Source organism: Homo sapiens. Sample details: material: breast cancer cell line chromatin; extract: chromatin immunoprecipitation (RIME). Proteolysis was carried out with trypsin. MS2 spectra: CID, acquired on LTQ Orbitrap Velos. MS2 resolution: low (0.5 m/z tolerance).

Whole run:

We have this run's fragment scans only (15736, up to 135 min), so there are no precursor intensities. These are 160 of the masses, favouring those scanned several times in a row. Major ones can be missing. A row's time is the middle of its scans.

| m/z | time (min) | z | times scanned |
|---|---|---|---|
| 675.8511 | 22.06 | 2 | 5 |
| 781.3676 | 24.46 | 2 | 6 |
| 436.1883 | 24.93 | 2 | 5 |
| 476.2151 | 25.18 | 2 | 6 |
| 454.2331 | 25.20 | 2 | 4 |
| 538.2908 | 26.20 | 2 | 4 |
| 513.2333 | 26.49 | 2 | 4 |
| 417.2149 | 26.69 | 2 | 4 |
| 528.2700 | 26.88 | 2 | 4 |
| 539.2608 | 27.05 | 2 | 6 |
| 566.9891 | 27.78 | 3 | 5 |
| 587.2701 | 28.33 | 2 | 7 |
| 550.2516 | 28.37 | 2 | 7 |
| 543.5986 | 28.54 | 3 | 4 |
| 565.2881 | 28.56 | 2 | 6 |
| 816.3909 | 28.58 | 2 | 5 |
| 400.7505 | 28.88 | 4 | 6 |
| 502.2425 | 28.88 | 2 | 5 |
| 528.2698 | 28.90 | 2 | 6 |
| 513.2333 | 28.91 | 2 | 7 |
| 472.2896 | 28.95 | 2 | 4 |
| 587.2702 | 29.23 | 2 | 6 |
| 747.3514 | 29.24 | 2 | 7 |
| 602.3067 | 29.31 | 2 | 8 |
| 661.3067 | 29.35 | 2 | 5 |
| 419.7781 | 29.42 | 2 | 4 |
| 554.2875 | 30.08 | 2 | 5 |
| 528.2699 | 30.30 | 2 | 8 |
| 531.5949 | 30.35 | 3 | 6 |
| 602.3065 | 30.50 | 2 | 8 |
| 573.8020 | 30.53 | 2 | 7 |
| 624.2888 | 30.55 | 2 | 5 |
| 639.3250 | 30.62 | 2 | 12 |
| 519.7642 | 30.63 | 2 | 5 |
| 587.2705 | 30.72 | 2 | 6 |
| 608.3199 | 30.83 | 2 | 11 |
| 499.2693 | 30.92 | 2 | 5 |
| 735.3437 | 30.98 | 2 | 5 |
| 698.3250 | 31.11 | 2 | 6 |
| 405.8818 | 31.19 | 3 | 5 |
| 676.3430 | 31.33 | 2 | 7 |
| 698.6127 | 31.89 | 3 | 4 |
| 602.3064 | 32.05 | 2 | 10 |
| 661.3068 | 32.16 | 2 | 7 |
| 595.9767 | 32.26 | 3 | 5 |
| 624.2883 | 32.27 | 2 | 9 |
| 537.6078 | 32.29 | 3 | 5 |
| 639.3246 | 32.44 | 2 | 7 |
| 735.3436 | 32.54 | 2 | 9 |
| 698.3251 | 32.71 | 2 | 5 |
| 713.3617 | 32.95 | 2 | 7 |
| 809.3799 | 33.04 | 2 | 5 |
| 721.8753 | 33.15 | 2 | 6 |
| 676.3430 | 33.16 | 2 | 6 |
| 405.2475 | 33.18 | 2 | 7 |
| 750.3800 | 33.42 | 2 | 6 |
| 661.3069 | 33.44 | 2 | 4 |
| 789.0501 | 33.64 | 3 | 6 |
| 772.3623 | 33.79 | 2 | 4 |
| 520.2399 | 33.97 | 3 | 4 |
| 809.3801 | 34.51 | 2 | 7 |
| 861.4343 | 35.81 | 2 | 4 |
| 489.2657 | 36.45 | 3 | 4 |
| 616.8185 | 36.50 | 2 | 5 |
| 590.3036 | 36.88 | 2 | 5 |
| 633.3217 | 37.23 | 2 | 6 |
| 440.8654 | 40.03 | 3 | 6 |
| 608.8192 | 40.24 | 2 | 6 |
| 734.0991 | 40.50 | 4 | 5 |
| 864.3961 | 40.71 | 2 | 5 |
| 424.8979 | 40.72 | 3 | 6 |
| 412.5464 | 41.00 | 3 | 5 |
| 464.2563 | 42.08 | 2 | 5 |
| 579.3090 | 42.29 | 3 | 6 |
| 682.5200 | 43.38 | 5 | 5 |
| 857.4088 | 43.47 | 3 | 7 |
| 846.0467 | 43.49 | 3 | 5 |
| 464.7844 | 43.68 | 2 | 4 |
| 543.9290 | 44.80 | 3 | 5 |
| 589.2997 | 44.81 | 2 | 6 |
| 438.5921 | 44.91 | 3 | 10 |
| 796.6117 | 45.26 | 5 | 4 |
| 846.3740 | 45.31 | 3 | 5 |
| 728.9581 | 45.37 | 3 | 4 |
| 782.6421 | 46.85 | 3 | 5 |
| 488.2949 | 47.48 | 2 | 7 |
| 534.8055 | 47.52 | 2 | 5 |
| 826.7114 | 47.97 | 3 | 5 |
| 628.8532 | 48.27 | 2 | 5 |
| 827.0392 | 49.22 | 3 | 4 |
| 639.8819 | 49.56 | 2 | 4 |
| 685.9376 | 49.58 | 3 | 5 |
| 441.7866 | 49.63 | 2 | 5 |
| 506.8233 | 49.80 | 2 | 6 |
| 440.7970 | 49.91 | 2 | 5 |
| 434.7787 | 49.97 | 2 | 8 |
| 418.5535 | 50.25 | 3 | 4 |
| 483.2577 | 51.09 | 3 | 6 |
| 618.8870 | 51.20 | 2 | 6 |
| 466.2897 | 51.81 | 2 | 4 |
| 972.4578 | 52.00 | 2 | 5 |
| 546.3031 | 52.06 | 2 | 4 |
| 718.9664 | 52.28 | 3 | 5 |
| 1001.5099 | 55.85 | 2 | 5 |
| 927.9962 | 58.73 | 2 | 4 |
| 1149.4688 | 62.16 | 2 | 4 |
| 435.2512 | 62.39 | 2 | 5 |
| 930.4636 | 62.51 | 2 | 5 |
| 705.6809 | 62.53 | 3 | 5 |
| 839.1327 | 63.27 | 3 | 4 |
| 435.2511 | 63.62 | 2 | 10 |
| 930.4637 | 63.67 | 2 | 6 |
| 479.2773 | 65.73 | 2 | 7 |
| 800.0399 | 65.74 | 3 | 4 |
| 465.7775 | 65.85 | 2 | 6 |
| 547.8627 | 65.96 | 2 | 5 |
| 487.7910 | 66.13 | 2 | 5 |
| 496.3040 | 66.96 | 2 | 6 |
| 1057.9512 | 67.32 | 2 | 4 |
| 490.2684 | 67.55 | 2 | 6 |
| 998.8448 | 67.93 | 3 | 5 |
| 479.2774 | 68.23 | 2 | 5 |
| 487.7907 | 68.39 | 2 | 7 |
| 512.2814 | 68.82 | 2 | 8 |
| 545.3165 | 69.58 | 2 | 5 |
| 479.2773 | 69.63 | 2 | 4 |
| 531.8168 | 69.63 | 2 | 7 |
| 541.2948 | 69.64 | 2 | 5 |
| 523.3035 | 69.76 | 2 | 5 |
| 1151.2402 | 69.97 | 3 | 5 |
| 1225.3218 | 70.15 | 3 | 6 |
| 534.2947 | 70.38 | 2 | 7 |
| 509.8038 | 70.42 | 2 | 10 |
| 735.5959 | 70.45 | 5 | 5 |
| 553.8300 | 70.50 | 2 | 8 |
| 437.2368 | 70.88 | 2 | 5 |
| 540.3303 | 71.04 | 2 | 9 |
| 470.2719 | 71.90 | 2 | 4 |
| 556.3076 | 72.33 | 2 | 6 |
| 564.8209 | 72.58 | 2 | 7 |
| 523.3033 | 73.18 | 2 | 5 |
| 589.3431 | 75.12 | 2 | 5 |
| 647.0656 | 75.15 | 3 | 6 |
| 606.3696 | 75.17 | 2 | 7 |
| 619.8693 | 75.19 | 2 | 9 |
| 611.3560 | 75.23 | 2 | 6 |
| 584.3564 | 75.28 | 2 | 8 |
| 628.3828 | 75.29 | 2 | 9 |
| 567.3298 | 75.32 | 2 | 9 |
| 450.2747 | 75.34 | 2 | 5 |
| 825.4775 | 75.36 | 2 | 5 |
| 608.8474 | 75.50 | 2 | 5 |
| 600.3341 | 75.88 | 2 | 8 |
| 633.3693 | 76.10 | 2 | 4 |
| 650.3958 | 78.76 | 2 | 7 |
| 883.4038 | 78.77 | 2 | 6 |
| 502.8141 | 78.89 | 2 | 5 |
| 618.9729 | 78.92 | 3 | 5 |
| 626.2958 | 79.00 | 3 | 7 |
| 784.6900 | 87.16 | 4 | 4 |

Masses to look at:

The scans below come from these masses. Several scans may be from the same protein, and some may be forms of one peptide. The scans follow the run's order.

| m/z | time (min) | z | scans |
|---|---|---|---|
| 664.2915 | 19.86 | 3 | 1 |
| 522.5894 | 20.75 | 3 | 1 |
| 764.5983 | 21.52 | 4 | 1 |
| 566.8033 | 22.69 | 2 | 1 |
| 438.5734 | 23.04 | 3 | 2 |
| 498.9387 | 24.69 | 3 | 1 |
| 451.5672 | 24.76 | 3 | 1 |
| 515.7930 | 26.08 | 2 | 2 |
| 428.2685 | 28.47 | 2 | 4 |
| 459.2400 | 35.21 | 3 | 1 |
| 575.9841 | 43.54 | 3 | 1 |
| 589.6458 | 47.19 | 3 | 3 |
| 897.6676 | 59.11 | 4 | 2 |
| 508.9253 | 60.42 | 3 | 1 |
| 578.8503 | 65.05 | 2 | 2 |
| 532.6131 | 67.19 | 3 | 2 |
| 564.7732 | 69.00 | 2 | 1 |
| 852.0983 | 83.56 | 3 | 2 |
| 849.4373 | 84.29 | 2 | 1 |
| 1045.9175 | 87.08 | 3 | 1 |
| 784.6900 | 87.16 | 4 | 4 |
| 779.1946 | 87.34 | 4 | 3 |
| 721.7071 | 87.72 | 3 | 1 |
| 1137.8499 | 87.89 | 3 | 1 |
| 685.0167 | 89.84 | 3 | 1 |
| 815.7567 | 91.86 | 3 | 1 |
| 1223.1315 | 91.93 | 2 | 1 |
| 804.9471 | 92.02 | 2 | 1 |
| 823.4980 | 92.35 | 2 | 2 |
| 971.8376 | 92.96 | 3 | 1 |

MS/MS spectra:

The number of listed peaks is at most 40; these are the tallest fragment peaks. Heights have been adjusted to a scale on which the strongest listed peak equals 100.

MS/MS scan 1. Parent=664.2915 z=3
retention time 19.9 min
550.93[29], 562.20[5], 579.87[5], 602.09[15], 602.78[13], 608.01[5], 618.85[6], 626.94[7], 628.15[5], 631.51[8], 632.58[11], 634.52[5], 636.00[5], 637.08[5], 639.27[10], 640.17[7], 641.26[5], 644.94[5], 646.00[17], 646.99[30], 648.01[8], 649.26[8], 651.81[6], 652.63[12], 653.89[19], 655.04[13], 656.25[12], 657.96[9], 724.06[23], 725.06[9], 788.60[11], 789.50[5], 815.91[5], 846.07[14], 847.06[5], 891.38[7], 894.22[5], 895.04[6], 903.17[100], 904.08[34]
Fragment assignments: {"y5": 646.99, "y9(2+)": 550.93, "y11(2+)": 651.81, "y13(2+)": 724.06, "y14(2+)": 788.60, "y15(2+)": 846.07, "y16(2+)": 903.17, "b6": 602.09, "b9": 891.38, "y5 isotope": 648.01}
Suggested sequence: SVNDEGSSDPKDIDQDNR, 0.99
Protein: Arginine-glutamic acid dipeptide repeats protein (RERE, Q9P2R6)

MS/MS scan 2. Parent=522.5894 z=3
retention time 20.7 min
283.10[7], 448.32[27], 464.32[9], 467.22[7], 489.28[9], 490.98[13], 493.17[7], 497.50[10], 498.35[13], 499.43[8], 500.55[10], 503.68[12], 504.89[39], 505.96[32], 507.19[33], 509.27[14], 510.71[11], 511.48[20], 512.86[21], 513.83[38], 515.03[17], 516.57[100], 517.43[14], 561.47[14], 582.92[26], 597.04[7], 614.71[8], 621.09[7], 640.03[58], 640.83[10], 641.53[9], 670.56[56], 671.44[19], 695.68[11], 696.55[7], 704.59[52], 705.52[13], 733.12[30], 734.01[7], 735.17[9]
Fragment assignments: {"y4": 498.35, "y6": 670.56, "y8(2+)": 448.32, "y10(2+)": 582.92, "y11(2+)": 640.03, "y12(2+)": 704.59, "y13(2+)": 733.12, "y13(3+)": 489.28, "b9-H2O(2+) or b5-H2O": 497.50, "precursor-H2O(3+)": 516.57}
Suggested sequence: TGENLRPQN[Deamidated]GSTYK, 0.85
Protein: Zinc finger protein castor homolog 1 (CASZ1, Q86V15)

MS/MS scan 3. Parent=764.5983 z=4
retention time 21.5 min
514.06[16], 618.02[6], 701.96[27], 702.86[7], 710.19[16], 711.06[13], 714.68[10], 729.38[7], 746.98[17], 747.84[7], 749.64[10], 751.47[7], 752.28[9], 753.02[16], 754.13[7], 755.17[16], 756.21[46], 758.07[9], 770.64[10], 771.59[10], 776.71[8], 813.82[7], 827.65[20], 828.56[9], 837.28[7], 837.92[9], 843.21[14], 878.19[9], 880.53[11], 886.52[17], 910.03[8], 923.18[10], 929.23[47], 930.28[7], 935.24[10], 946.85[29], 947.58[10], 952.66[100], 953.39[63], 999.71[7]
Fragment assignments: {"y16(2+)": 770.64, "y16(3+)": 514.06, "y17(2+)": 827.65, "y18(2+)": 878.19, "y19(2+)": 935.24, "y20(2+)": 999.71, "y22(3+)": 753.02, "y23(3+)": 776.71, "y25(3+)": 843.21, "y27(3+)": 910.03, "y29(3+)": 952.66, "b8": 729.38}
Suggested sequence: AEAGAEAEAEEENTNPSSSGSAHSVAKEPAK, 0.90
Protein: Homeobox protein Hox-C11 (HOXC11, O43248)

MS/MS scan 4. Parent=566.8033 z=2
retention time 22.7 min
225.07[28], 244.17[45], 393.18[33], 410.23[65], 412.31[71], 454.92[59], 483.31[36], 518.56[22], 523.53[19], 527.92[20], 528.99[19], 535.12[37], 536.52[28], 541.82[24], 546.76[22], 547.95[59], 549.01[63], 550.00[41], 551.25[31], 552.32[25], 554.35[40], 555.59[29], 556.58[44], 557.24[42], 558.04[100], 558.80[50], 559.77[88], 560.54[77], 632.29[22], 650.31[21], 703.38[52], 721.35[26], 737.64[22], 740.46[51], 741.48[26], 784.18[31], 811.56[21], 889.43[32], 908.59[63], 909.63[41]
Fragment assignments: {"y4": 412.31, "y5": 483.31, "b7": 650.31, "b8": 721.35, "b7-H2O": 632.29, "b8-H2O": 703.38, "y2 or b3": 244.17, "y9 or b10": 889.43, "precursor-H2O(2+)": 558.04}
Suggested sequence: AATATSFAAPPK, 0.50
Protein: Forkhead box protein P4 (FOXP4, Q8IVH2), if the peptide is right

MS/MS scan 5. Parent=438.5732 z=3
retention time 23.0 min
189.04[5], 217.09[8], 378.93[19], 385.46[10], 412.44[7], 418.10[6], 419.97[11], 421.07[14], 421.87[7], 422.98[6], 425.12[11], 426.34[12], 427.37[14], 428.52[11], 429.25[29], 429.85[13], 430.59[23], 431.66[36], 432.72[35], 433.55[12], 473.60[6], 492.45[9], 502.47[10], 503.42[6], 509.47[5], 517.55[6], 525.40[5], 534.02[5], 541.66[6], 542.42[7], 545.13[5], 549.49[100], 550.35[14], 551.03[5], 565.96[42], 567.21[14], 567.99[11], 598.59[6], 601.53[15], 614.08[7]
Fragment assignments: {"y8(2+)": 430.59, "b8(2+)": 419.97, "b5-H2O": 549.49, "a4": 426.34, "b5-H2O isotope": 550.35}
Suggested sequence: ILNLLSPSDGER, 0.50
Protein: General transcription factor 3C polypeptide 3 (GTF3C3, Q9Y5Q9), if the peptide is right

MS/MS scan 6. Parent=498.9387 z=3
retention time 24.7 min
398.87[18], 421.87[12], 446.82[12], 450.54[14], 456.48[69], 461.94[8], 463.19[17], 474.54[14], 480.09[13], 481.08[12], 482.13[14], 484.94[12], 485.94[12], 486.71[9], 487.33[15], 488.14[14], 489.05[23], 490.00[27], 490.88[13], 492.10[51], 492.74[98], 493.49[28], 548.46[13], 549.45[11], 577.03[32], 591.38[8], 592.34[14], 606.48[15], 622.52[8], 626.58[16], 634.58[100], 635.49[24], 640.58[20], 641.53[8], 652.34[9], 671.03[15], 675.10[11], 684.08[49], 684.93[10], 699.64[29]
Fragment assignments: none
Suggested sequence: not identified

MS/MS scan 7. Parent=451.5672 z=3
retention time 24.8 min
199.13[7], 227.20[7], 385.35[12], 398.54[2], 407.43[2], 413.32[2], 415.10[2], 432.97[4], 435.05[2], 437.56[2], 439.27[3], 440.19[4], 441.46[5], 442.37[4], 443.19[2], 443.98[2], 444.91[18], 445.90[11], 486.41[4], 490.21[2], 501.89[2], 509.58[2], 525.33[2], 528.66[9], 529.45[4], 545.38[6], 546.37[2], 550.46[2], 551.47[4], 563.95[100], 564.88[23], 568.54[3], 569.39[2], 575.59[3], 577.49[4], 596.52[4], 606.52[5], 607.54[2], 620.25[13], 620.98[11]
Fragment assignments: {"y10(2+)": 528.66, "y11(2+)": 563.95, "y12(2+)": 620.25, "b4": 444.91}
Suggested sequence: LLAM[Oxidation]GSGNFGEIK, 0.65
Protein: Transcription factor SOX-5 (SOX5, P35711), if the peptide is right

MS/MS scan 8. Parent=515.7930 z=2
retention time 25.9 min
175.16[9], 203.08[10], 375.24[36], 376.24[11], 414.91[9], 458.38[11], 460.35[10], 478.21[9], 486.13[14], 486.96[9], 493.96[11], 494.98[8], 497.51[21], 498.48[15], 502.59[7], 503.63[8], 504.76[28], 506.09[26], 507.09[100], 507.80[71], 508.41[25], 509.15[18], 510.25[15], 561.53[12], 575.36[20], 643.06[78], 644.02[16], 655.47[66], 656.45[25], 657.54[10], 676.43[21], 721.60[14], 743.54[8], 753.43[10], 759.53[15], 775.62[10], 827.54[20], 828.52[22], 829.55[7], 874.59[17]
Fragment assignments: {"y1": 175.16, "y3": 375.24, "y5": 575.36, "y7": 874.59, "b6": 743.54, "a7": 828.52, "precursor-H2O(2+)": 507.09, "y3 isotope": 376.24}
Suggested sequence: RWLAESLR, 0.99
Protein: Paraneoplastic antigen Ma2 (PNMA2, Q9UL42)

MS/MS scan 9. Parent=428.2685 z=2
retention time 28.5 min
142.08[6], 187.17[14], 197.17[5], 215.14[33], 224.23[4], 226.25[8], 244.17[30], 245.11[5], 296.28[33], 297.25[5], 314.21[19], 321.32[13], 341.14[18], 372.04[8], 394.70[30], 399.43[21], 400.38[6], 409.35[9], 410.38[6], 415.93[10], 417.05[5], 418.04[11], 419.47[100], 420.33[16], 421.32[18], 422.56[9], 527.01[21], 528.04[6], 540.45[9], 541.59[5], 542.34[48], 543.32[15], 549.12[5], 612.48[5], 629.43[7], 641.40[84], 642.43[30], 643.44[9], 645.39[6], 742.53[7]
Fragment assignments: {"y4(2+)": 215.14, "y8": 742.53, "y8(2+)": 372.04, "b7": 612.48, "y2-H2O": 226.25, "y2 or a3": 244.17, "precursor-H2O(2+)": 419.47}
Suggested sequence: IASGVIAPK, 0.75
Protein: Transmembrane protease serine 11A (TMPRSS11A, Q6ZMR5), if the peptide is right

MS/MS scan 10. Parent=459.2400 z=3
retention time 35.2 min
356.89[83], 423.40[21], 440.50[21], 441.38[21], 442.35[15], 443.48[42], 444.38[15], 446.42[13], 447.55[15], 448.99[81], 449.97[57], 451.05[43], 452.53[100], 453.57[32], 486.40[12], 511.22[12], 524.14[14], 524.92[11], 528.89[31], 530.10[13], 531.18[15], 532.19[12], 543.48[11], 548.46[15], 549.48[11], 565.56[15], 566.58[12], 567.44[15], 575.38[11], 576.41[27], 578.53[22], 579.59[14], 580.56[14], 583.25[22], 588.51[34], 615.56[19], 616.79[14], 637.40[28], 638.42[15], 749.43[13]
Fragment assignments: {"y5": 583.25, "y7(2+)": 423.40, "y10(2+)": 588.51, "b5": 531.18, "b11(2+)": 615.56}
Suggested sequence: SLKSDMMSHLVK, 0.98
Protein: DNA replication licensing factor MCM5 (MCM5, P33992)

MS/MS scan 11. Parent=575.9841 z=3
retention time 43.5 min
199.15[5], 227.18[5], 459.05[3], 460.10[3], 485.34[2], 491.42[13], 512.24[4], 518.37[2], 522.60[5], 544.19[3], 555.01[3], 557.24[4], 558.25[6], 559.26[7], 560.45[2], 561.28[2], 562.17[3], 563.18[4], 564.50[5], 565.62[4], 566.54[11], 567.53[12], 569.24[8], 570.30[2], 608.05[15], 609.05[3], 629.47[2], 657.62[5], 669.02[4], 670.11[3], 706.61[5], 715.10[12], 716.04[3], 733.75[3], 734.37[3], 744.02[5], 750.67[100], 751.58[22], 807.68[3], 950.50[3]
Fragment assignments: {"y11(2+)": 608.05, "y12(2+)": 657.62, "y13(2+)": 715.10, "y14(2+)": 750.67, "b2": 227.18, "b5": 512.24, "a2": 199.15}
Suggested sequence: LIADVAPSAIREN[Deamidated]DIK, 0.40
Protein: Flap endonuclease 1 (FEN1, P39748), if the peptide is right

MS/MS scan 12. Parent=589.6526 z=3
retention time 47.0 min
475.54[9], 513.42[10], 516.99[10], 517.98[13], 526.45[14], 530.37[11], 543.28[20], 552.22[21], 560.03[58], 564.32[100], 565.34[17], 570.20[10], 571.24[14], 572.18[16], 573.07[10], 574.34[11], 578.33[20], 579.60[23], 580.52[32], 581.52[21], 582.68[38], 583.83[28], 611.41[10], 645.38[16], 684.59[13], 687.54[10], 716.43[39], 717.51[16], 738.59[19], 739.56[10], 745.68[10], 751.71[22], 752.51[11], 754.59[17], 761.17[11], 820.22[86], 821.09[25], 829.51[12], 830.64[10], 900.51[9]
Fragment assignments: {"y5": 530.37, "y6": 645.38, "y7": 716.43, "y8": 829.51, "y9": 900.51, "y14(2+)": 738.59, "y15(2+)": 820.22, "b9(2+)": 526.45, "b5-H2O": 574.34, "y7 isotope": 717.51}
Suggested sequence: KYGKDFQAIADVIGNK, 0.99
Protein: REST corepressor 3 (RCOR3, Q9P2K3)

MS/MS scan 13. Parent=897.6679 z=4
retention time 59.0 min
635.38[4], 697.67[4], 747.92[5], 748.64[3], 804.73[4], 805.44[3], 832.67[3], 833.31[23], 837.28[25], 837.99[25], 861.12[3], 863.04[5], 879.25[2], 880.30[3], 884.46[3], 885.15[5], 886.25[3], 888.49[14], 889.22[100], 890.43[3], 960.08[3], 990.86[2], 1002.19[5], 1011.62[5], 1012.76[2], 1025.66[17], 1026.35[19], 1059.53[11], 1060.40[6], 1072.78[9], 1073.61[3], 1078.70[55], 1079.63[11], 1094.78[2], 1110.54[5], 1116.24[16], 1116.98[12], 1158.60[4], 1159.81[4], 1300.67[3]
Fragment assignments: none
Suggested sequence: unknown

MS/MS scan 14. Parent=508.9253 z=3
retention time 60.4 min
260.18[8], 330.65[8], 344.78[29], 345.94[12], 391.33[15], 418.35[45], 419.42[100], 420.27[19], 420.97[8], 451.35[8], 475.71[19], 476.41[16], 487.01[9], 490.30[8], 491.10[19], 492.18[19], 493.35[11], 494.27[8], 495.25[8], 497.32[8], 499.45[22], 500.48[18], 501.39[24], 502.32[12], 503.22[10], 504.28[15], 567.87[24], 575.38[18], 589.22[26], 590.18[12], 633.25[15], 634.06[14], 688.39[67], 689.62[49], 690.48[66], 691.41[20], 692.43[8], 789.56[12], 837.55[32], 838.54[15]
Fragment assignments: {"y2": 260.18, "y3": 391.33, "y4": 504.28, "y5": 575.38, "y6": 690.48, "y7": 837.55, "y7(2+)": 419.42, "b5": 589.22, "b6": 688.39, "b6(2+)": 344.78, "b7(2+)": 418.35, "b8(2+)": 475.71, "b10(2+)": 567.87, "b5 isotope": 590.18, "y6 isotope": 691.41, "y7 isotope": 838.54}
Suggested sequence: KETDDVFDALMLK, 0.99
Protein: Grainyhead-like protein 2 homolog (GRHL2, Q6ISB3)

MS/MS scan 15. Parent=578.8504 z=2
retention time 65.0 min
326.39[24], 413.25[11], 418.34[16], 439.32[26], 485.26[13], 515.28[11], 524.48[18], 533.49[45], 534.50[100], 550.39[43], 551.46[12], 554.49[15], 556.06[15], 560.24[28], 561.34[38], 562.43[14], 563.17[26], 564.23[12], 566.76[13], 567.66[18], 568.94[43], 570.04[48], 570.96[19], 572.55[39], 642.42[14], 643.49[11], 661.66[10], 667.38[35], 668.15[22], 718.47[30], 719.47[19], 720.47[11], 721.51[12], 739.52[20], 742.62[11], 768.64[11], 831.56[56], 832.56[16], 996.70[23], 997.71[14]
Fragment assignments: {"y5": 418.34, "y9": 718.47, "y10": 831.56, "b3": 326.39, "b4": 439.32, "b8": 739.52, "b11": 996.70, "b8-H2O": 721.51, "precursor-H2O(2+)": 570.04, "y10 isotope": 832.56, "b11 isotope": 997.71}
Suggested sequence: VIIIGSGVSGLAA, 0.85
Protein: Lysine-specific histone demethylase 1A (KDM1A, O60341)

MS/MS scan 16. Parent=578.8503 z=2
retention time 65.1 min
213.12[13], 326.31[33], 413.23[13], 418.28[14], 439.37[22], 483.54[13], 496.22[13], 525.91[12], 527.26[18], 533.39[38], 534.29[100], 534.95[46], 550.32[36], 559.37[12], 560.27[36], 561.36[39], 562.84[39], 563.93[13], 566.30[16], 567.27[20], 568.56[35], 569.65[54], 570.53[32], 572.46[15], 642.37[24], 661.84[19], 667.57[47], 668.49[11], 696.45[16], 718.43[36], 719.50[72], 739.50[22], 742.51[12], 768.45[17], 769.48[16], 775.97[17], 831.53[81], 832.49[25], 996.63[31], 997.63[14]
The same precursor as scan 15 and at about the same time. Shared peaks include that scan's b3, b4, b8, b11, y5, y9 and y10.
Fragment assignments: {"y5": 418.28, "y9": 718.43, "y10": 831.53, "b2": 213.12, "b3": 326.31, "b4": 439.37, "b8": 739.50, "b11": 996.63, "precursor-H2O(2+)": 569.65, "y10 isotope": 832.49, "b11 isotope": 997.63}
Suggested sequence: VIIIGSGVSGLAA, 0.99
Protein: Lysine-specific histone demethylase 1A (KDM1A, O60341)

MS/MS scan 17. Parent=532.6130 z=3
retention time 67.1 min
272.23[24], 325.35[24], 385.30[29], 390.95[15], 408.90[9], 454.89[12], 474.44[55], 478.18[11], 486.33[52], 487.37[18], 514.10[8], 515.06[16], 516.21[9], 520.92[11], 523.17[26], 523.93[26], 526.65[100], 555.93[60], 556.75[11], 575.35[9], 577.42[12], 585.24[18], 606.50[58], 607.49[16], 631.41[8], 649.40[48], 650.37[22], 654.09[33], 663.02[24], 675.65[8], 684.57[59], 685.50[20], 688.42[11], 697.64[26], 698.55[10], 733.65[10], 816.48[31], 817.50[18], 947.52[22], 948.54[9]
Fragment assignments: {"y2": 272.23, "y3": 385.30, "y4": 486.33, "y5": 649.40, "y5(2+)": 325.35, "y6(2+)": 390.95, "y8(2+)": 454.89, "b5": 575.35, "b6": 688.42, "b8": 816.48, "b8(2+)": 408.90, "b9": 947.52, "b9(2+)": 474.44, "b10(2+)": 555.93, "b11(2+)": 606.50, "b12(2+)": 663.02, "y5-H2O": 631.41, "b12-H2O(2+)": 654.09, "precursor-H2O(3+)": 526.65, "y4 isotope": 487.37, "y5 isotope": 650.37, "b8 isotope": 817.50, "b9 isotope": 948.54}
Suggested sequence: IADQFLGAMYTLPR, 0.99
Protein: Lysine-specific histone demethylase 1A (KDM1A, O60341)

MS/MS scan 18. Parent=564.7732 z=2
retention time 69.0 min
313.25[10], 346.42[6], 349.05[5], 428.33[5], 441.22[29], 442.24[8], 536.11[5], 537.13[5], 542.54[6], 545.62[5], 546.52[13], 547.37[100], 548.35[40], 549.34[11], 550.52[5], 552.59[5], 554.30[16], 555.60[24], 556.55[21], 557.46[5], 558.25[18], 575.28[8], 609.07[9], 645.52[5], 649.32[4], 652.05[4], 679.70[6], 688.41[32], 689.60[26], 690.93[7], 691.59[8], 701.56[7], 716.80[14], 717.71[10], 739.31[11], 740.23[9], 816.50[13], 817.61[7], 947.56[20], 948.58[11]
Relative to scan 17, this peptide measures about 467.29 Da lighter. Shared peaks include scan 17's b5, b6, b8 and b9.
Fragment assignments: {"y2": 313.25, "y4": 441.22, "y5": 554.30, "b4": 428.33, "b5": 575.28, "b6": 688.41, "b8": 816.50, "b9": 947.56, "b5-NH3": 558.25, "a5": 547.37, "y4 isotope": 442.24, "b8 isotope": 817.61, "b9 isotope": 948.58}
Suggested sequence: IADQFLGAMY, 0.99
Protein: Lysine-specific histone demethylase 1A (KDM1A, O60341)

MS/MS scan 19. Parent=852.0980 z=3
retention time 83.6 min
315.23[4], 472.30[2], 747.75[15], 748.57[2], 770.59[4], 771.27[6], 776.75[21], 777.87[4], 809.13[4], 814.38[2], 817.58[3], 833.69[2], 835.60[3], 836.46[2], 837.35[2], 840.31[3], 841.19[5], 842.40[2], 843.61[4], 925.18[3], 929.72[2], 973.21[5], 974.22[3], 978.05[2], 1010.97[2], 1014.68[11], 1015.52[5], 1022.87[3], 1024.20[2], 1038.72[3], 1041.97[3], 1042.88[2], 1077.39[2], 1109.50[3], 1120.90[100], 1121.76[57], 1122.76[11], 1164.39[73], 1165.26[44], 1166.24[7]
Fragment assignments: {"y4": 472.30, "y9": 1038.72, "y10": 1109.50, "y16(2+)": 929.72, "y17(2+)": 973.21, "y20(2+)": 1120.90, "y21(2+)": 1164.39, "b3": 315.23, "b19(2+)": 1041.97}
Suggested sequence: NLSPVVSNELLEQAFSQFGPVEK with a sodium ion in place of a proton (+21.982 Da); the site is not settled, 0.40
Protein: Paraspeckle component 1 (PSPC1, Q8WXF1), if the peptide is right

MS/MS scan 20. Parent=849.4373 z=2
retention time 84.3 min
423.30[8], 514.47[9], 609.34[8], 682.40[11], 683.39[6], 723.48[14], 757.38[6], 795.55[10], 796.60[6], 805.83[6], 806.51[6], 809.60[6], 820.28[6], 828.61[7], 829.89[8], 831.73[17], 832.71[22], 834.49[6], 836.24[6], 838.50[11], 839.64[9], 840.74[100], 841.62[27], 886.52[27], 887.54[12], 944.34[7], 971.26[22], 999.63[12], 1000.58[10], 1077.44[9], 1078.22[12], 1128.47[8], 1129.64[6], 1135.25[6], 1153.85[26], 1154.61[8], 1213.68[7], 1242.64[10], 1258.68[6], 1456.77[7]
Fragment assignments: {"y3": 423.30, "y4": 609.34, "y5": 723.48, "y6": 886.52, "y7": 999.63, "y8": 1128.47, "y9": 1242.64, "y11": 1456.77, "b6-NH3": 682.40, "b7-NH3": 795.55, "b10-NH3": 1258.68, "precursor-H2O(2+)": 840.74, "b6-NH3 isotope": 683.39, "b7-NH3 isotope": 796.60, "y6 isotope": 887.54, "y7 isotope": 1000.58, "y8 isotope": 1129.64}
Suggested sequence: QLTLNEIYNWFTR, 0.99
Protein: Forkhead box protein P4 (FOXP4, Q8IVH2) (or a close relative)

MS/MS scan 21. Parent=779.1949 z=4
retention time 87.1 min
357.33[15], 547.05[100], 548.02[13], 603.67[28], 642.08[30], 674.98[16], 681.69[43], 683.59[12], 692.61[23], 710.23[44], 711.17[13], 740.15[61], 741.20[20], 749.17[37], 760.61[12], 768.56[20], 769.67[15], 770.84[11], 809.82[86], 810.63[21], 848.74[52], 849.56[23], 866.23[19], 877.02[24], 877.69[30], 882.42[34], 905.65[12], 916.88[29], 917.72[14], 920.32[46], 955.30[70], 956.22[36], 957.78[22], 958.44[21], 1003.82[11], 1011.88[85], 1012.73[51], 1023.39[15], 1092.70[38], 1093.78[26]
Fragment assignments: {"y3": 357.33, "y7": 768.56, "y10": 1092.70, "y10(2+)": 547.05, "y11(2+)": 603.67, "y13(2+)": 681.69, "y14(2+)": 710.23, "y16(2+)": 809.82, "y17(2+)": 866.23, "y18(2+)": 916.88, "y21(2+)": 1023.39, "b12(2+)": 642.08, "b13(2+)": 692.61, "b14(2+)": 749.17, "b16(2+)": 848.74, "b17(2+)": 877.02, "b18(2+)": 905.65, "b19(2+)": 955.30, "b20(2+)": 1011.88, "y10 isotope": 1093.78}
Suggested sequence: NDEELNKLLGGVTIAQGGVLPNIQAVLLPK, 0.90
Protein: Histone H2AX (H2AX, P16104) (or a close relative)

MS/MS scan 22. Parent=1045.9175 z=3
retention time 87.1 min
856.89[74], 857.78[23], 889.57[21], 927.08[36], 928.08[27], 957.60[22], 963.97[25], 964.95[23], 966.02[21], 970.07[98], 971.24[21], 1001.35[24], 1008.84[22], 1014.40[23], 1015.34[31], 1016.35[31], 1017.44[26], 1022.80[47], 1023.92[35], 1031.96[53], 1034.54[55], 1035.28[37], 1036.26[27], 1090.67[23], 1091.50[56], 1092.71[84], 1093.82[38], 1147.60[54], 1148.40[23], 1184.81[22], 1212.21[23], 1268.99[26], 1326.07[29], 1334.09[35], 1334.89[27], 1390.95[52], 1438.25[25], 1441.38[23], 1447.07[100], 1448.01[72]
Fragment assignments: none
Suggested sequence: no reliable match

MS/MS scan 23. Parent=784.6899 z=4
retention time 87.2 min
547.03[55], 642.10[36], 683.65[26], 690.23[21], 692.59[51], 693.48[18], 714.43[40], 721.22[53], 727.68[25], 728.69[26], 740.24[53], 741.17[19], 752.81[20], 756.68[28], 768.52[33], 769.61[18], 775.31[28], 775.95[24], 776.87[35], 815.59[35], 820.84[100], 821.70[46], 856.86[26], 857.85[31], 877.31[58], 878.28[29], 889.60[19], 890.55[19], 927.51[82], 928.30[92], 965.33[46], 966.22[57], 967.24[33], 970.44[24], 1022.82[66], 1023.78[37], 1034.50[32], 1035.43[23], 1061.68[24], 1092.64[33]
Fragment assignments: none
Suggested sequence: unknown

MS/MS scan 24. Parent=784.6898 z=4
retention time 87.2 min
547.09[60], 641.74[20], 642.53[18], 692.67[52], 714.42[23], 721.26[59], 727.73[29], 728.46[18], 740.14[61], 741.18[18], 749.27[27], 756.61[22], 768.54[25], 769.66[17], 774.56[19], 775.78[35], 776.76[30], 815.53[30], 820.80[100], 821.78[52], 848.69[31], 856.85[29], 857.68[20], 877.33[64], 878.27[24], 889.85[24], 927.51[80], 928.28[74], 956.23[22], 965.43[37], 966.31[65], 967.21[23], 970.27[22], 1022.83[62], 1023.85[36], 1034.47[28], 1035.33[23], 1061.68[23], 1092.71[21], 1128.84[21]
Fragment assignments: none
Suggested sequence: no confident match

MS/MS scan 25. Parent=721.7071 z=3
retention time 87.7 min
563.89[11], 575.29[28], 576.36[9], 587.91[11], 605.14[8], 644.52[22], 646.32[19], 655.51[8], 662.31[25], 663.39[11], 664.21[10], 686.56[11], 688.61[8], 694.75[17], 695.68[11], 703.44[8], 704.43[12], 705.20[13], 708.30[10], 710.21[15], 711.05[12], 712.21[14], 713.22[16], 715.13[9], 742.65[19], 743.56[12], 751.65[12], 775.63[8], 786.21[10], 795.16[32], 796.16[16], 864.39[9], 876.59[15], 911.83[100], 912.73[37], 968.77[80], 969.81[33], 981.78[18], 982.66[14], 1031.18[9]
Fragment assignments: {"y5": 575.29, "y6": 662.31, "y8": 876.59, "y16(2+)": 911.83, "y17(2+)": 968.77, "b10(2+)": 587.91, "b11(2+)": 644.52, "b12(2+)": 694.75, "b13(2+)": 751.65, "b14(2+)": 795.16, "a6": 655.51, "y5 isotope": 576.36, "y6 isotope": 663.39}
Suggested sequence: NLNPEDIDQLITISGMVIR with a sodium ion in place of a proton (+21.982 Da) (unlocalised), 0.40
Protein: DNA replication licensing factor MCM4 (MCM4, P33991), if the peptide is right

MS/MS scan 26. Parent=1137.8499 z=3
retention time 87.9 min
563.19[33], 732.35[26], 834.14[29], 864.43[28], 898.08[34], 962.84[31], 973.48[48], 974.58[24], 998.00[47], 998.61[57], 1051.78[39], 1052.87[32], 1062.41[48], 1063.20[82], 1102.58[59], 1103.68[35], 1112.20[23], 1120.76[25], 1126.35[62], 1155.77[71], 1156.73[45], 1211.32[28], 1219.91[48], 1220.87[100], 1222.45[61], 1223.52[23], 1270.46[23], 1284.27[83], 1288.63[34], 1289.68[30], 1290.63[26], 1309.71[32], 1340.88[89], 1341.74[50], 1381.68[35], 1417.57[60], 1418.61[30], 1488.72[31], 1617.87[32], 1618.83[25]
Fragment assignments: {"y5": 563.19, "y8": 864.43, "y12": 1222.45, "y13": 1309.71, "y17(2+)": 834.14, "y18(2+)": 898.08, "y19(2+)": 962.84, "y20(2+)": 998.00, "y21(2+)": 1062.41, "y22(2+)": 1155.77, "y23(2+)": 1219.91, "y24(2+)": 1284.27, "y25(2+)": 1340.88, "b6": 732.35, "b8": 973.48, "b9": 1102.58, "b10": 1288.63, "b11": 1417.57, "b12": 1488.72, "b13": 1617.87, "b18(2+)": 1051.78, "b10-H2O": 1270.46, "y23-H2O(2+) or y23-NH3(2+)": 1211.32, "b8 isotope": 974.58, "b9 isotope": 1103.68, "y12 isotope": 1223.52, "b10 isotope": 1289.68, "b11 isotope": 1418.61, "b13 isotope": 1618.83}
Suggested sequence: FNLEEVLQEWEAEQGTQASN[Deamidated]GDASTLGEETK, 0.85
Protein: REST corepressor 3 (RCOR3, Q9P2K3)

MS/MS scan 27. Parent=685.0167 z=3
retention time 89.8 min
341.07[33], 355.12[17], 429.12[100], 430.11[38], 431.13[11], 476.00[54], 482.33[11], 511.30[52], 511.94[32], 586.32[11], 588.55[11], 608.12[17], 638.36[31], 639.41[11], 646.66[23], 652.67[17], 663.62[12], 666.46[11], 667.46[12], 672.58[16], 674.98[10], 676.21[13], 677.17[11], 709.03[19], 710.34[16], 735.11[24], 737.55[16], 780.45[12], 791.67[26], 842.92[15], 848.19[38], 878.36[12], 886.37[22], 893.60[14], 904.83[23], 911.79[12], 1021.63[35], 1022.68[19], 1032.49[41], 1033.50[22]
Fragment assignments: {"y7": 710.34, "y9": 878.36, "y11": 1032.49, "b7": 638.36, "b10": 893.60, "b11(2+)": 476.00, "b12": 1021.63, "b12(2+)": 511.30, "b14(2+)": 588.55, "b16(2+)": 672.58, "b20(2+)": 842.92, "b21(2+)": 886.37, "b16-H2O(2+)": 663.62, "b9 or y9-H3PO4": 780.45, "precursor-H3PO4(3+)": 652.67, "b7 isotope": 639.41, "b12 isotope": 1022.68, "y11 isotope": 1033.50}
Suggested sequence: TPALAALAALGAPGPAPTAASS[Phospho]P, 0.75; else TPALAALAALGAPGPAPTAAS[Phospho]SP, 0.10
The peaks do not settle the modification site.
Protein: Zinc finger protein castor homolog 1 (CASZ1, Q86V15)

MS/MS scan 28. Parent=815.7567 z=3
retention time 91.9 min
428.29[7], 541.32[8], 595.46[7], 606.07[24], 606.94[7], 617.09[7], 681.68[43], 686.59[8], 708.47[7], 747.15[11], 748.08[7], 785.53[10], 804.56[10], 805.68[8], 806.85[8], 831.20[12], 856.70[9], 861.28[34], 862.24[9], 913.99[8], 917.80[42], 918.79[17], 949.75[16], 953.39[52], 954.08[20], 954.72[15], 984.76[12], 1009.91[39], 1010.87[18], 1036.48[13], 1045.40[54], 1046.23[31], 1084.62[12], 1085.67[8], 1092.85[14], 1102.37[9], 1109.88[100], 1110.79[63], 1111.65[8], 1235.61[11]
Fragment assignments: {"y6": 686.59, "y7": 785.53, "y8": 856.70, "y11(2+)": 606.07, "y12(2+)": 681.68, "y13(2+)": 747.15, "y15(2+)": 861.28, "y16(2+)": 917.80, "y17(2+)": 953.39, "y18(2+)": 1009.91, "y20(2+)": 1109.88, "b4": 428.29, "b5": 541.32, "b10": 1084.62, "b11": 1235.61, "b15(2+)": 831.20, "b6-NH3": 595.46, "b7-NH3": 708.47, "b20-H2O(2+)": 1092.85, "y19(2+) or b19(2+)": 1045.40, "b10 isotope": 1085.67}
Suggested sequence: NLEALALDLMEPEQAVDLTLPK + a sodium ion in place of a proton (+21.982 Da) (site open), 0.90
Protein: X-ray repair cross-complementing protein 6 (XRCC6, P12956)

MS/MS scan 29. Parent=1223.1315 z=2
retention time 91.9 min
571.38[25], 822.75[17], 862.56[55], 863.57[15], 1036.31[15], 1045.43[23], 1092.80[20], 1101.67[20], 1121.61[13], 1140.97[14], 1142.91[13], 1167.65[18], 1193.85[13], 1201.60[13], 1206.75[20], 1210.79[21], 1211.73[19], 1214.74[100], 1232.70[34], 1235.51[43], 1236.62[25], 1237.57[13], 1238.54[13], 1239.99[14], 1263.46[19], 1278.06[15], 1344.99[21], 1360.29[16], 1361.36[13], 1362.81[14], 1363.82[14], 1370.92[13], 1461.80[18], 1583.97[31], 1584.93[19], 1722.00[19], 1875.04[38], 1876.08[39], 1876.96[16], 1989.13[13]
Fragment assignments: {"y5": 571.38, "y11": 1210.79, "y19(2+)": 1045.43, "b11": 1235.51, "b13": 1461.80, "b17": 1875.04, "y11-NH3": 1193.85, "y19-H2O(2+)": 1036.31, "y11 isotope": 1211.73, "b11 isotope": 1236.62, "b17 isotope": 1876.08}
Suggested sequence: NLEALALDLMEPEQAVDLTLPK with a sodium ion in place of a proton (+21.982 Da); the site is not settled, 0.30
Protein: X-ray repair cross-complementing protein 6 (XRCC6, P12956), if the peptide is right

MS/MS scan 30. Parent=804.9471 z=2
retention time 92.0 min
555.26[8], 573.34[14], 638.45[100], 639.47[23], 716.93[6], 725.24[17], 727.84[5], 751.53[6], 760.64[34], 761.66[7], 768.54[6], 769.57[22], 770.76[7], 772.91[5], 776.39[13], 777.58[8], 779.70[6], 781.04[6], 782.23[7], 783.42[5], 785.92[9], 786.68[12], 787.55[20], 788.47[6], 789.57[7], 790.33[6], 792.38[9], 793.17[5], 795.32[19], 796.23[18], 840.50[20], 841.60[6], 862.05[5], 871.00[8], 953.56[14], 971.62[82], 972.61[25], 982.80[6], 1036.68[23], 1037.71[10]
Fragment assignments: {"y7": 638.45, "y8": 769.57, "y11": 1036.68, "b6": 573.34, "b9": 840.50, "b10": 971.62, "y8-H2O": 751.53, "b6-H2O": 555.26, "b10-H2O": 953.56, "y7 isotope": 639.47, "y8 isotope": 770.76, "b9 isotope": 841.60, "b10 isotope": 972.61, "y11 isotope": 1037.71}
Suggested sequence: ALLGSMPGLMPPGLLAA, 0.85
Protein: Interferon regulatory factor 2-binding protein 1 (IRF2BP1, Q8IU81)

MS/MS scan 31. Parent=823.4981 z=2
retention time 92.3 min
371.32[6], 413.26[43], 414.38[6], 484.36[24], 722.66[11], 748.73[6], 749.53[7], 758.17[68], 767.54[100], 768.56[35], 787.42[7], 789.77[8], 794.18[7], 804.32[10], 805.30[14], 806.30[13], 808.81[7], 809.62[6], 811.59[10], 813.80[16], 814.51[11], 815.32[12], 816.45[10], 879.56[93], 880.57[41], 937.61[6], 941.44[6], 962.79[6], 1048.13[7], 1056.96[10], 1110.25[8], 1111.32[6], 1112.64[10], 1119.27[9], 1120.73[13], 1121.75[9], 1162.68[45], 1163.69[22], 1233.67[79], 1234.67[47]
Fragment assignments: {"y4": 413.26, "y8": 767.54, "y9": 880.57, "y10": 937.61, "y12": 1162.68, "b4": 371.32, "b5": 484.36, "b9": 879.56, "b12": 1120.73, "b13": 1233.67, "precursor-H2O(2+)": 814.51, "y4 isotope": 414.38, "y8 isotope": 768.56, "b12 isotope": 1121.75, "y12 isotope": 1163.69, "b13 isotope": 1234.67}
Suggested sequence: ISGLLPQGLPGSIPLAL, 0.90
Protein: Zinc finger protein castor homolog 1 (CASZ1, Q86V15)

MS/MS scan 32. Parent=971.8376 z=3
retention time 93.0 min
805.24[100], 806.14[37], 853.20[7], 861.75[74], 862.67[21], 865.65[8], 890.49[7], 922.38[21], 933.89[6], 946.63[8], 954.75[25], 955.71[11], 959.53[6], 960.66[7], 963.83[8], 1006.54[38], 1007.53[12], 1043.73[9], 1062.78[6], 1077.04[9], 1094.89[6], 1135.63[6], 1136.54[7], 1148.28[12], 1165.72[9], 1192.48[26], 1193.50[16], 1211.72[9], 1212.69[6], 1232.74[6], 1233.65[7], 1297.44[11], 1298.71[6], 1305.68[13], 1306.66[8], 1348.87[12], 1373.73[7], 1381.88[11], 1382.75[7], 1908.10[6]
Fragment assignments: {"y9": 1006.54, "y10": 1135.63, "y11": 1192.48, "y12": 1305.68, "b11": 1211.72, "b13": 1381.88, "b15(2+)": 805.24, "b16(2+)": 861.75, "b18": 1908.10, "b18(2+)": 954.75, "b20(2+)": 1077.04, "b23(2+)": 1232.74, "b24(2+)": 1297.44, "y9 isotope": 1007.53, "y11 isotope": 1193.50, "b11 isotope": 1212.69, "y12 isotope": 1306.66, "b13 isotope": 1382.75}
Suggested sequence: TPILPANVQNYGLNIIGEPFLQAETSN, 0.90
Protein: Isoform 6 of Nuclear factor 1 B-type (NFIB, O00712-6)

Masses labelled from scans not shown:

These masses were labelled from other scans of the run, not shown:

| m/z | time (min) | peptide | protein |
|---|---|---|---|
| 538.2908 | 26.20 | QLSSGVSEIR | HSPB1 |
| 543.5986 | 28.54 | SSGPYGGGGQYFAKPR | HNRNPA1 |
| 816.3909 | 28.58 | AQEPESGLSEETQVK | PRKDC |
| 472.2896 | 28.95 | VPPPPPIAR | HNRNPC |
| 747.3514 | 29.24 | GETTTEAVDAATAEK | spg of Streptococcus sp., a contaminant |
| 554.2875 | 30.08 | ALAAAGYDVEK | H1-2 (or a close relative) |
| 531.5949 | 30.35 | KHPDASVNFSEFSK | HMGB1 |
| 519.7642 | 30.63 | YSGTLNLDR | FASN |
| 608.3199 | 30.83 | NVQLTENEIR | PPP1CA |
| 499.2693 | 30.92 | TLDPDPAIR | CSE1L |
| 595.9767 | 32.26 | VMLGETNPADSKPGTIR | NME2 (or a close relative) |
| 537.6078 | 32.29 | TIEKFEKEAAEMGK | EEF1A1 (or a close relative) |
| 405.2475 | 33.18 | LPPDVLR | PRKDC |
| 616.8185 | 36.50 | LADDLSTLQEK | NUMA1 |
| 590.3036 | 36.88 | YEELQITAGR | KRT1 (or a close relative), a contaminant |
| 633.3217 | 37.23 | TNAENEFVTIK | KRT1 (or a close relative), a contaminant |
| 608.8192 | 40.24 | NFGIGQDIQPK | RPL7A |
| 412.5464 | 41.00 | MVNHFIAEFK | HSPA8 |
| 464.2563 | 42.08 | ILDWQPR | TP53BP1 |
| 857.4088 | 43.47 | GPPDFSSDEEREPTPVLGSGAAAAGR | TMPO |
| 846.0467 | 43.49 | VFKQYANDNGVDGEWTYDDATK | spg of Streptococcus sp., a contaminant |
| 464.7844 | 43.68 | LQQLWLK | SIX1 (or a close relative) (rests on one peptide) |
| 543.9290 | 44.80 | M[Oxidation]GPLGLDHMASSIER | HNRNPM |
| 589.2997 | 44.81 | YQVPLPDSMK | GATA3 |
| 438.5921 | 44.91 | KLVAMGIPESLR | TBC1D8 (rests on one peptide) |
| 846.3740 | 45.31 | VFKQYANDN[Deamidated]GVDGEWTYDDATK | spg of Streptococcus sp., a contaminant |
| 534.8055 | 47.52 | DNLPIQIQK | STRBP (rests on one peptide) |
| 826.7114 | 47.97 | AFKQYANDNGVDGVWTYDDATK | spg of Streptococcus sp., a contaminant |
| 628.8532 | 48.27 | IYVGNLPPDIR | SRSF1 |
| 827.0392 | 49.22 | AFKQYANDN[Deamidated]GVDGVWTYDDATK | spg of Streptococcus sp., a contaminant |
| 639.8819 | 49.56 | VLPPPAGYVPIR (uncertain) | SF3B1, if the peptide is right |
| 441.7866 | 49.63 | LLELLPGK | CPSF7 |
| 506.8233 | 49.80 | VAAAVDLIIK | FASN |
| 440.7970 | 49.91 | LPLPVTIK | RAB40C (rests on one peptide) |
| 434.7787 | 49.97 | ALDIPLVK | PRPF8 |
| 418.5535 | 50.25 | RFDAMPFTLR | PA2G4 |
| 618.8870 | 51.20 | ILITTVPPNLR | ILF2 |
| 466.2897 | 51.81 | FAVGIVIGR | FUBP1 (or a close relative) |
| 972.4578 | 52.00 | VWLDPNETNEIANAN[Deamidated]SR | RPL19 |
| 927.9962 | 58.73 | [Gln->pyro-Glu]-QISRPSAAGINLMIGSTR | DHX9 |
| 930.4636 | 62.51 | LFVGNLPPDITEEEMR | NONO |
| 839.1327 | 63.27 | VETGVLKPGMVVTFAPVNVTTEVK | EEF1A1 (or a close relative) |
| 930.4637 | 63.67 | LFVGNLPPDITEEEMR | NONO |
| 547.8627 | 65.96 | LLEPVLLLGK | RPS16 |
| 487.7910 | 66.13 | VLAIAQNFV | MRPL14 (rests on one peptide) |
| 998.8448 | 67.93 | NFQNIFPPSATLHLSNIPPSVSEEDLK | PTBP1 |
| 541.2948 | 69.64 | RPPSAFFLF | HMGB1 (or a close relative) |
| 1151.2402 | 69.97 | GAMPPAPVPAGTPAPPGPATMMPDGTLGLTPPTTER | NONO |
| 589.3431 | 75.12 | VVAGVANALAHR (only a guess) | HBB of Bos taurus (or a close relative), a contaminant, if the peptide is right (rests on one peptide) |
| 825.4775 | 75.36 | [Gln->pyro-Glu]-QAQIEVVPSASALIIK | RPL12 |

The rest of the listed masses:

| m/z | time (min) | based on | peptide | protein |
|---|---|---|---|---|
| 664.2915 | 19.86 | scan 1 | SVNDEGSSDPKDIDQDNR | RERE |
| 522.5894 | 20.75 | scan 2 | TGENLRPQN[Deamidated]GSTYK | CASZ1 |
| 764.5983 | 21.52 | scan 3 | AEAGAEAEAEEENTNPSSSGSAHSVAKEPAK | HOXC11 |
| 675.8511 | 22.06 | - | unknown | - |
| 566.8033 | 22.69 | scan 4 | AATATSFAAPPK (only a guess) | FOXP4, if the peptide is right |
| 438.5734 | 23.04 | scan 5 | ILNLLSPSDGER (uncertain) | GTF3C3, if the peptide is right |
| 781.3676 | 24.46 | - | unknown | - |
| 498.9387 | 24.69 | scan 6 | unknown | - |
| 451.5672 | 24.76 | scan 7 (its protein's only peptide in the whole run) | LLAM[Oxidation]GSGNFGEIK (uncertain) | SOX5, if the peptide is right (rests on one peptide) |
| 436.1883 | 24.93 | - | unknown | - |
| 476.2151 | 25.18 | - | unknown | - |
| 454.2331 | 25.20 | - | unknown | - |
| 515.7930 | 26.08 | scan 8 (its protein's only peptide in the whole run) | RWLAESLR | PNMA2 (rests on one peptide) |
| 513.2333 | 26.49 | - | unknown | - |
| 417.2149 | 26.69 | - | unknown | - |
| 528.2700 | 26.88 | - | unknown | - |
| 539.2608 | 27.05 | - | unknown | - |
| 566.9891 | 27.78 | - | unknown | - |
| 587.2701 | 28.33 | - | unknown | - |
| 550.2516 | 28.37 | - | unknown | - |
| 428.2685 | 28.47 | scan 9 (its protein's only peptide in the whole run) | IASGVIAPK (uncertain) | TMPRSS11A, if the peptide is right (rests on one peptide) |
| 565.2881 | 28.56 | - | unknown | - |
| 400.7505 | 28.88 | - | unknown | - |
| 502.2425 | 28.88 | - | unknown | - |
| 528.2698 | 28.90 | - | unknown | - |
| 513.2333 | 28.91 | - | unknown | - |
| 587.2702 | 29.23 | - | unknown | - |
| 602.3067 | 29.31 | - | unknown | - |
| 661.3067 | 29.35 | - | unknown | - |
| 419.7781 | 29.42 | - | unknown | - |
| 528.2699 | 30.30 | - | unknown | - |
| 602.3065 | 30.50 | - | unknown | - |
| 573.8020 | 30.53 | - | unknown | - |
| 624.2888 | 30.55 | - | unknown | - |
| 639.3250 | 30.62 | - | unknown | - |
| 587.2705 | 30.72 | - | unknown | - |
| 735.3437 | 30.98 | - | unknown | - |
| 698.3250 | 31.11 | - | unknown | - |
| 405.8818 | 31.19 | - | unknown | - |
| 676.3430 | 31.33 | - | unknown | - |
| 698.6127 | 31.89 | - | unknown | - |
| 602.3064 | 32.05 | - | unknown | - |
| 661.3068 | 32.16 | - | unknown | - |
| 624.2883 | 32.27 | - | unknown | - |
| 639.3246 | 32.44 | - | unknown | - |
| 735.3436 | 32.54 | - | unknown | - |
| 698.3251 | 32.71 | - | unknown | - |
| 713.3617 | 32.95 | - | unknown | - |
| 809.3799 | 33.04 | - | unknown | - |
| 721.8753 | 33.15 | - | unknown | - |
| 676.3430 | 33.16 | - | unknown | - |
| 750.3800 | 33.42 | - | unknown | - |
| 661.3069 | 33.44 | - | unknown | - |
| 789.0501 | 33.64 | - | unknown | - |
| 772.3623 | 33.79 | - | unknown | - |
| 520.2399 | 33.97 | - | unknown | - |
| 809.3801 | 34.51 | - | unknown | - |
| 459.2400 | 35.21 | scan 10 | SLKSDMMSHLVK | MCM5 |
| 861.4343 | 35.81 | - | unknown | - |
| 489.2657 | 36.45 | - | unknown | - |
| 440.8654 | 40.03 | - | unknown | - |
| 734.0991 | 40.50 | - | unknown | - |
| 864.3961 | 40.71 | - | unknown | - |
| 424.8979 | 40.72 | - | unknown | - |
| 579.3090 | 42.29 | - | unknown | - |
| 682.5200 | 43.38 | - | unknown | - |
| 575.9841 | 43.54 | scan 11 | LIADVAPSAIREN[Deamidated]DIK (only a guess) | FEN1, if the peptide is right |
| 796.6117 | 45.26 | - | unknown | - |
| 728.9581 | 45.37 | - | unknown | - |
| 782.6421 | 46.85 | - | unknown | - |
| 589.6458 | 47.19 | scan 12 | KYGKDFQAIADVIGNK | RCOR3 |
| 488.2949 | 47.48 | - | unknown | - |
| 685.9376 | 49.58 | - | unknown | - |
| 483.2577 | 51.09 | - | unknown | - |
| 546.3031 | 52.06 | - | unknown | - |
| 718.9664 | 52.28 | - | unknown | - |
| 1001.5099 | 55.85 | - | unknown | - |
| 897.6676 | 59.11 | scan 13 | unknown | - |
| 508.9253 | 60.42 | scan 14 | KETDDVFDALMLK | GRHL2 |
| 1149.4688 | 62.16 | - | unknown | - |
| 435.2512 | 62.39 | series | probably a PEG-type polymer or detergent, one of a series 44.026 Da apart in neutral mass | - |
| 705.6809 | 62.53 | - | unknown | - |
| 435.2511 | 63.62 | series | probably a PEG-type polymer or detergent, one of a series 44.026 Da apart in neutral mass | - |
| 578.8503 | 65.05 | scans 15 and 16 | VIIIGSGVSGLAA | KDM1A |
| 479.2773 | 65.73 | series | probably a PEG-type polymer or detergent, one of a series 44.026 Da apart in neutral mass | - |
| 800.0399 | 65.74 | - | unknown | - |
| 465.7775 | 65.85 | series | probably a PEG-type polymer or detergent, one of a series 44.026 Da apart in neutral mass | - |
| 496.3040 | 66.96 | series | probably a PEG-type polymer or detergent, one of a series 44.026 Da apart in neutral mass | - |
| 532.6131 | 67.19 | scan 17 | IADQFLGAMYTLPR | KDM1A |
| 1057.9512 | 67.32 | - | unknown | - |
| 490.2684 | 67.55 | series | probably a PEG-type polymer or detergent, one of a series 44.026 Da apart in neutral mass | - |
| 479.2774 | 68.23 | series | probably a PEG-type polymer or detergent, one of a series 44.026 Da apart in neutral mass | - |
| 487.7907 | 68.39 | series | probably a PEG-type polymer or detergent, one of a series 44.026 Da apart in neutral mass | - |
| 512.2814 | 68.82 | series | probably a PEG-type polymer or detergent, one of a series 44.026 Da apart in neutral mass | - |
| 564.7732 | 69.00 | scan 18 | IADQFLGAMY | KDM1A |
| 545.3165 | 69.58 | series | probably a PEG-type polymer or detergent, one of a series 44.026 Da apart in neutral mass | - |
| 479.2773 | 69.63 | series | probably a PEG-type polymer or detergent, one of a series 44.026 Da apart in neutral mass | - |
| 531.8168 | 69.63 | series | probably a PEG-type polymer or detergent, one of a series 44.026 Da apart in neutral mass | - |
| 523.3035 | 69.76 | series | probably a PEG-type polymer or detergent, one of a series 44.026 Da apart in neutral mass | - |
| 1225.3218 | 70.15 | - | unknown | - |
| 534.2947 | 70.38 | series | probably a PEG-type polymer or detergent, one of a series 44.026 Da apart in neutral mass | - |
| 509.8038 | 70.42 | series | probably a PEG-type polymer or detergent, one of a series 44.026 Da apart in neutral mass | - |
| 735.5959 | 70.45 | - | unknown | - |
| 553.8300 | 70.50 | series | probably a PEG-type polymer or detergent, one of a series 44.026 Da apart in neutral mass | - |
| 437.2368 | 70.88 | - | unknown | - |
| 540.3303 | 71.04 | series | probably a PEG-type polymer or detergent, one of a series 44.026 Da apart in neutral mass | - |
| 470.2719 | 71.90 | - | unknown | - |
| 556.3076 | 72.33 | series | probably a PEG-type polymer or detergent, one of a series 44.026 Da apart in neutral mass | - |
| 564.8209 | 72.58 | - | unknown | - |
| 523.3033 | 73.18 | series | probably a PEG-type polymer or detergent, one of a series 44.026 Da apart in neutral mass | - |
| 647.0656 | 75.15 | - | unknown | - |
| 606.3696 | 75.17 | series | probably a PEG-type polymer or detergent, one of a series 44.026 Da apart in neutral mass | - |
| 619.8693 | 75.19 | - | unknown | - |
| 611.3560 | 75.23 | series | probably a PEG-type polymer or detergent, one of a series 44.026 Da apart in neutral mass | - |
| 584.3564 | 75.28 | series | probably a PEG-type polymer or detergent, one of a series 44.026 Da apart in neutral mass | - |
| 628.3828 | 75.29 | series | probably a PEG-type polymer or detergent, one of a series 44.026 Da apart in neutral mass | - |
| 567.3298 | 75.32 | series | probably a PEG-type polymer or detergent, one of a series 44.026 Da apart in neutral mass | - |
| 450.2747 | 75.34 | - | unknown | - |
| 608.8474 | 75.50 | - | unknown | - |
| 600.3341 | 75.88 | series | probably a PEG-type polymer or detergent, one of a series 44.026 Da apart in neutral mass | - |
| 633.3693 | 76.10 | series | probably a PEG-type polymer or detergent, one of a series 44.026 Da apart in neutral mass | - |
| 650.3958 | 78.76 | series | probably a PEG-type polymer or detergent, one of a series 44.026 Da apart in neutral mass | - |
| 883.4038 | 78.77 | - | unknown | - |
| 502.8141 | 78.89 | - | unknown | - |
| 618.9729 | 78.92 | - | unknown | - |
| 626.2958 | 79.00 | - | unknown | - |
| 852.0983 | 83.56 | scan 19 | NLSPVVSNELLEQAFSQFGPVEK with a sodium ion in place of a proton (+21.982 Da); the site is not settled (only a guess) | PSPC1, if the peptide is right |
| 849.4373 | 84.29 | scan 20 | QLTLNEIYNWFTR | FOXP4 (or a close relative) |
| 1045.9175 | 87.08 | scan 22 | unknown | - |
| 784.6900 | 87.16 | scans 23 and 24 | unknown | - |
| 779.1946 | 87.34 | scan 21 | NDEELNKLLGGVTIAQGGVLPNIQAVLLPK | H2AX (or a close relative) |
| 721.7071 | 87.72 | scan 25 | NLNPEDIDQLITISGMVIR + a sodium ion in place of a proton (+21.982 Da) (site open) (only a guess) | MCM4, if the peptide is right |
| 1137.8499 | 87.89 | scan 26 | FNLEEVLQEWEAEQGTQASN[Deamidated]GDASTLGEETK | RCOR3 |
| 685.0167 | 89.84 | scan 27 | TPALAALAALGAPGPAPTAASS[Phospho]P (site uncertain) | CASZ1 |
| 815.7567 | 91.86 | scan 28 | NLEALALDLMEPEQAVDLTLPK plus a sodium ion in place of a proton (+21.982 Da), site not determined | XRCC6 |
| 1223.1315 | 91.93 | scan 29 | NLEALALDLMEPEQAVDLTLPK plus a sodium ion in place of a proton (+21.982 Da), site not determined (only a guess) | XRCC6, if the peptide is right |
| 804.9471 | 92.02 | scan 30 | ALLGSMPGLMPPGLLAA | IRF2BP1 |
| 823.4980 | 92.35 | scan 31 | ISGLLPQGLPGSIPLAL | CASZ1 |
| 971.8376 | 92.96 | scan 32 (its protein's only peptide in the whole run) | TPILPANVQNYGLNIIGEPFLQAETSN | NFIB (rests on one peptide) |

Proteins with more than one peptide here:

- Scans 2, 27 and 31: 3 peptides of Zinc finger protein castor homolog 1 (CASZ1, Q86V15). These scans cover residues 321-334, 772-788 and 1737-1759 of its 1759 residues.
- Scans 12 and 26: 2 peptides of REST corepressor 3 (RCOR3, Q9P2K3). These scans cover residues 304-319 and 335-365 of its 495 residues.
- Scans 15, 16, 17 and 18: 3 peptides of Lysine-specific histone demethylase 1A (KDM1A, O60341). These scans cover residues 281-293 and 825-838 of its 852 residues.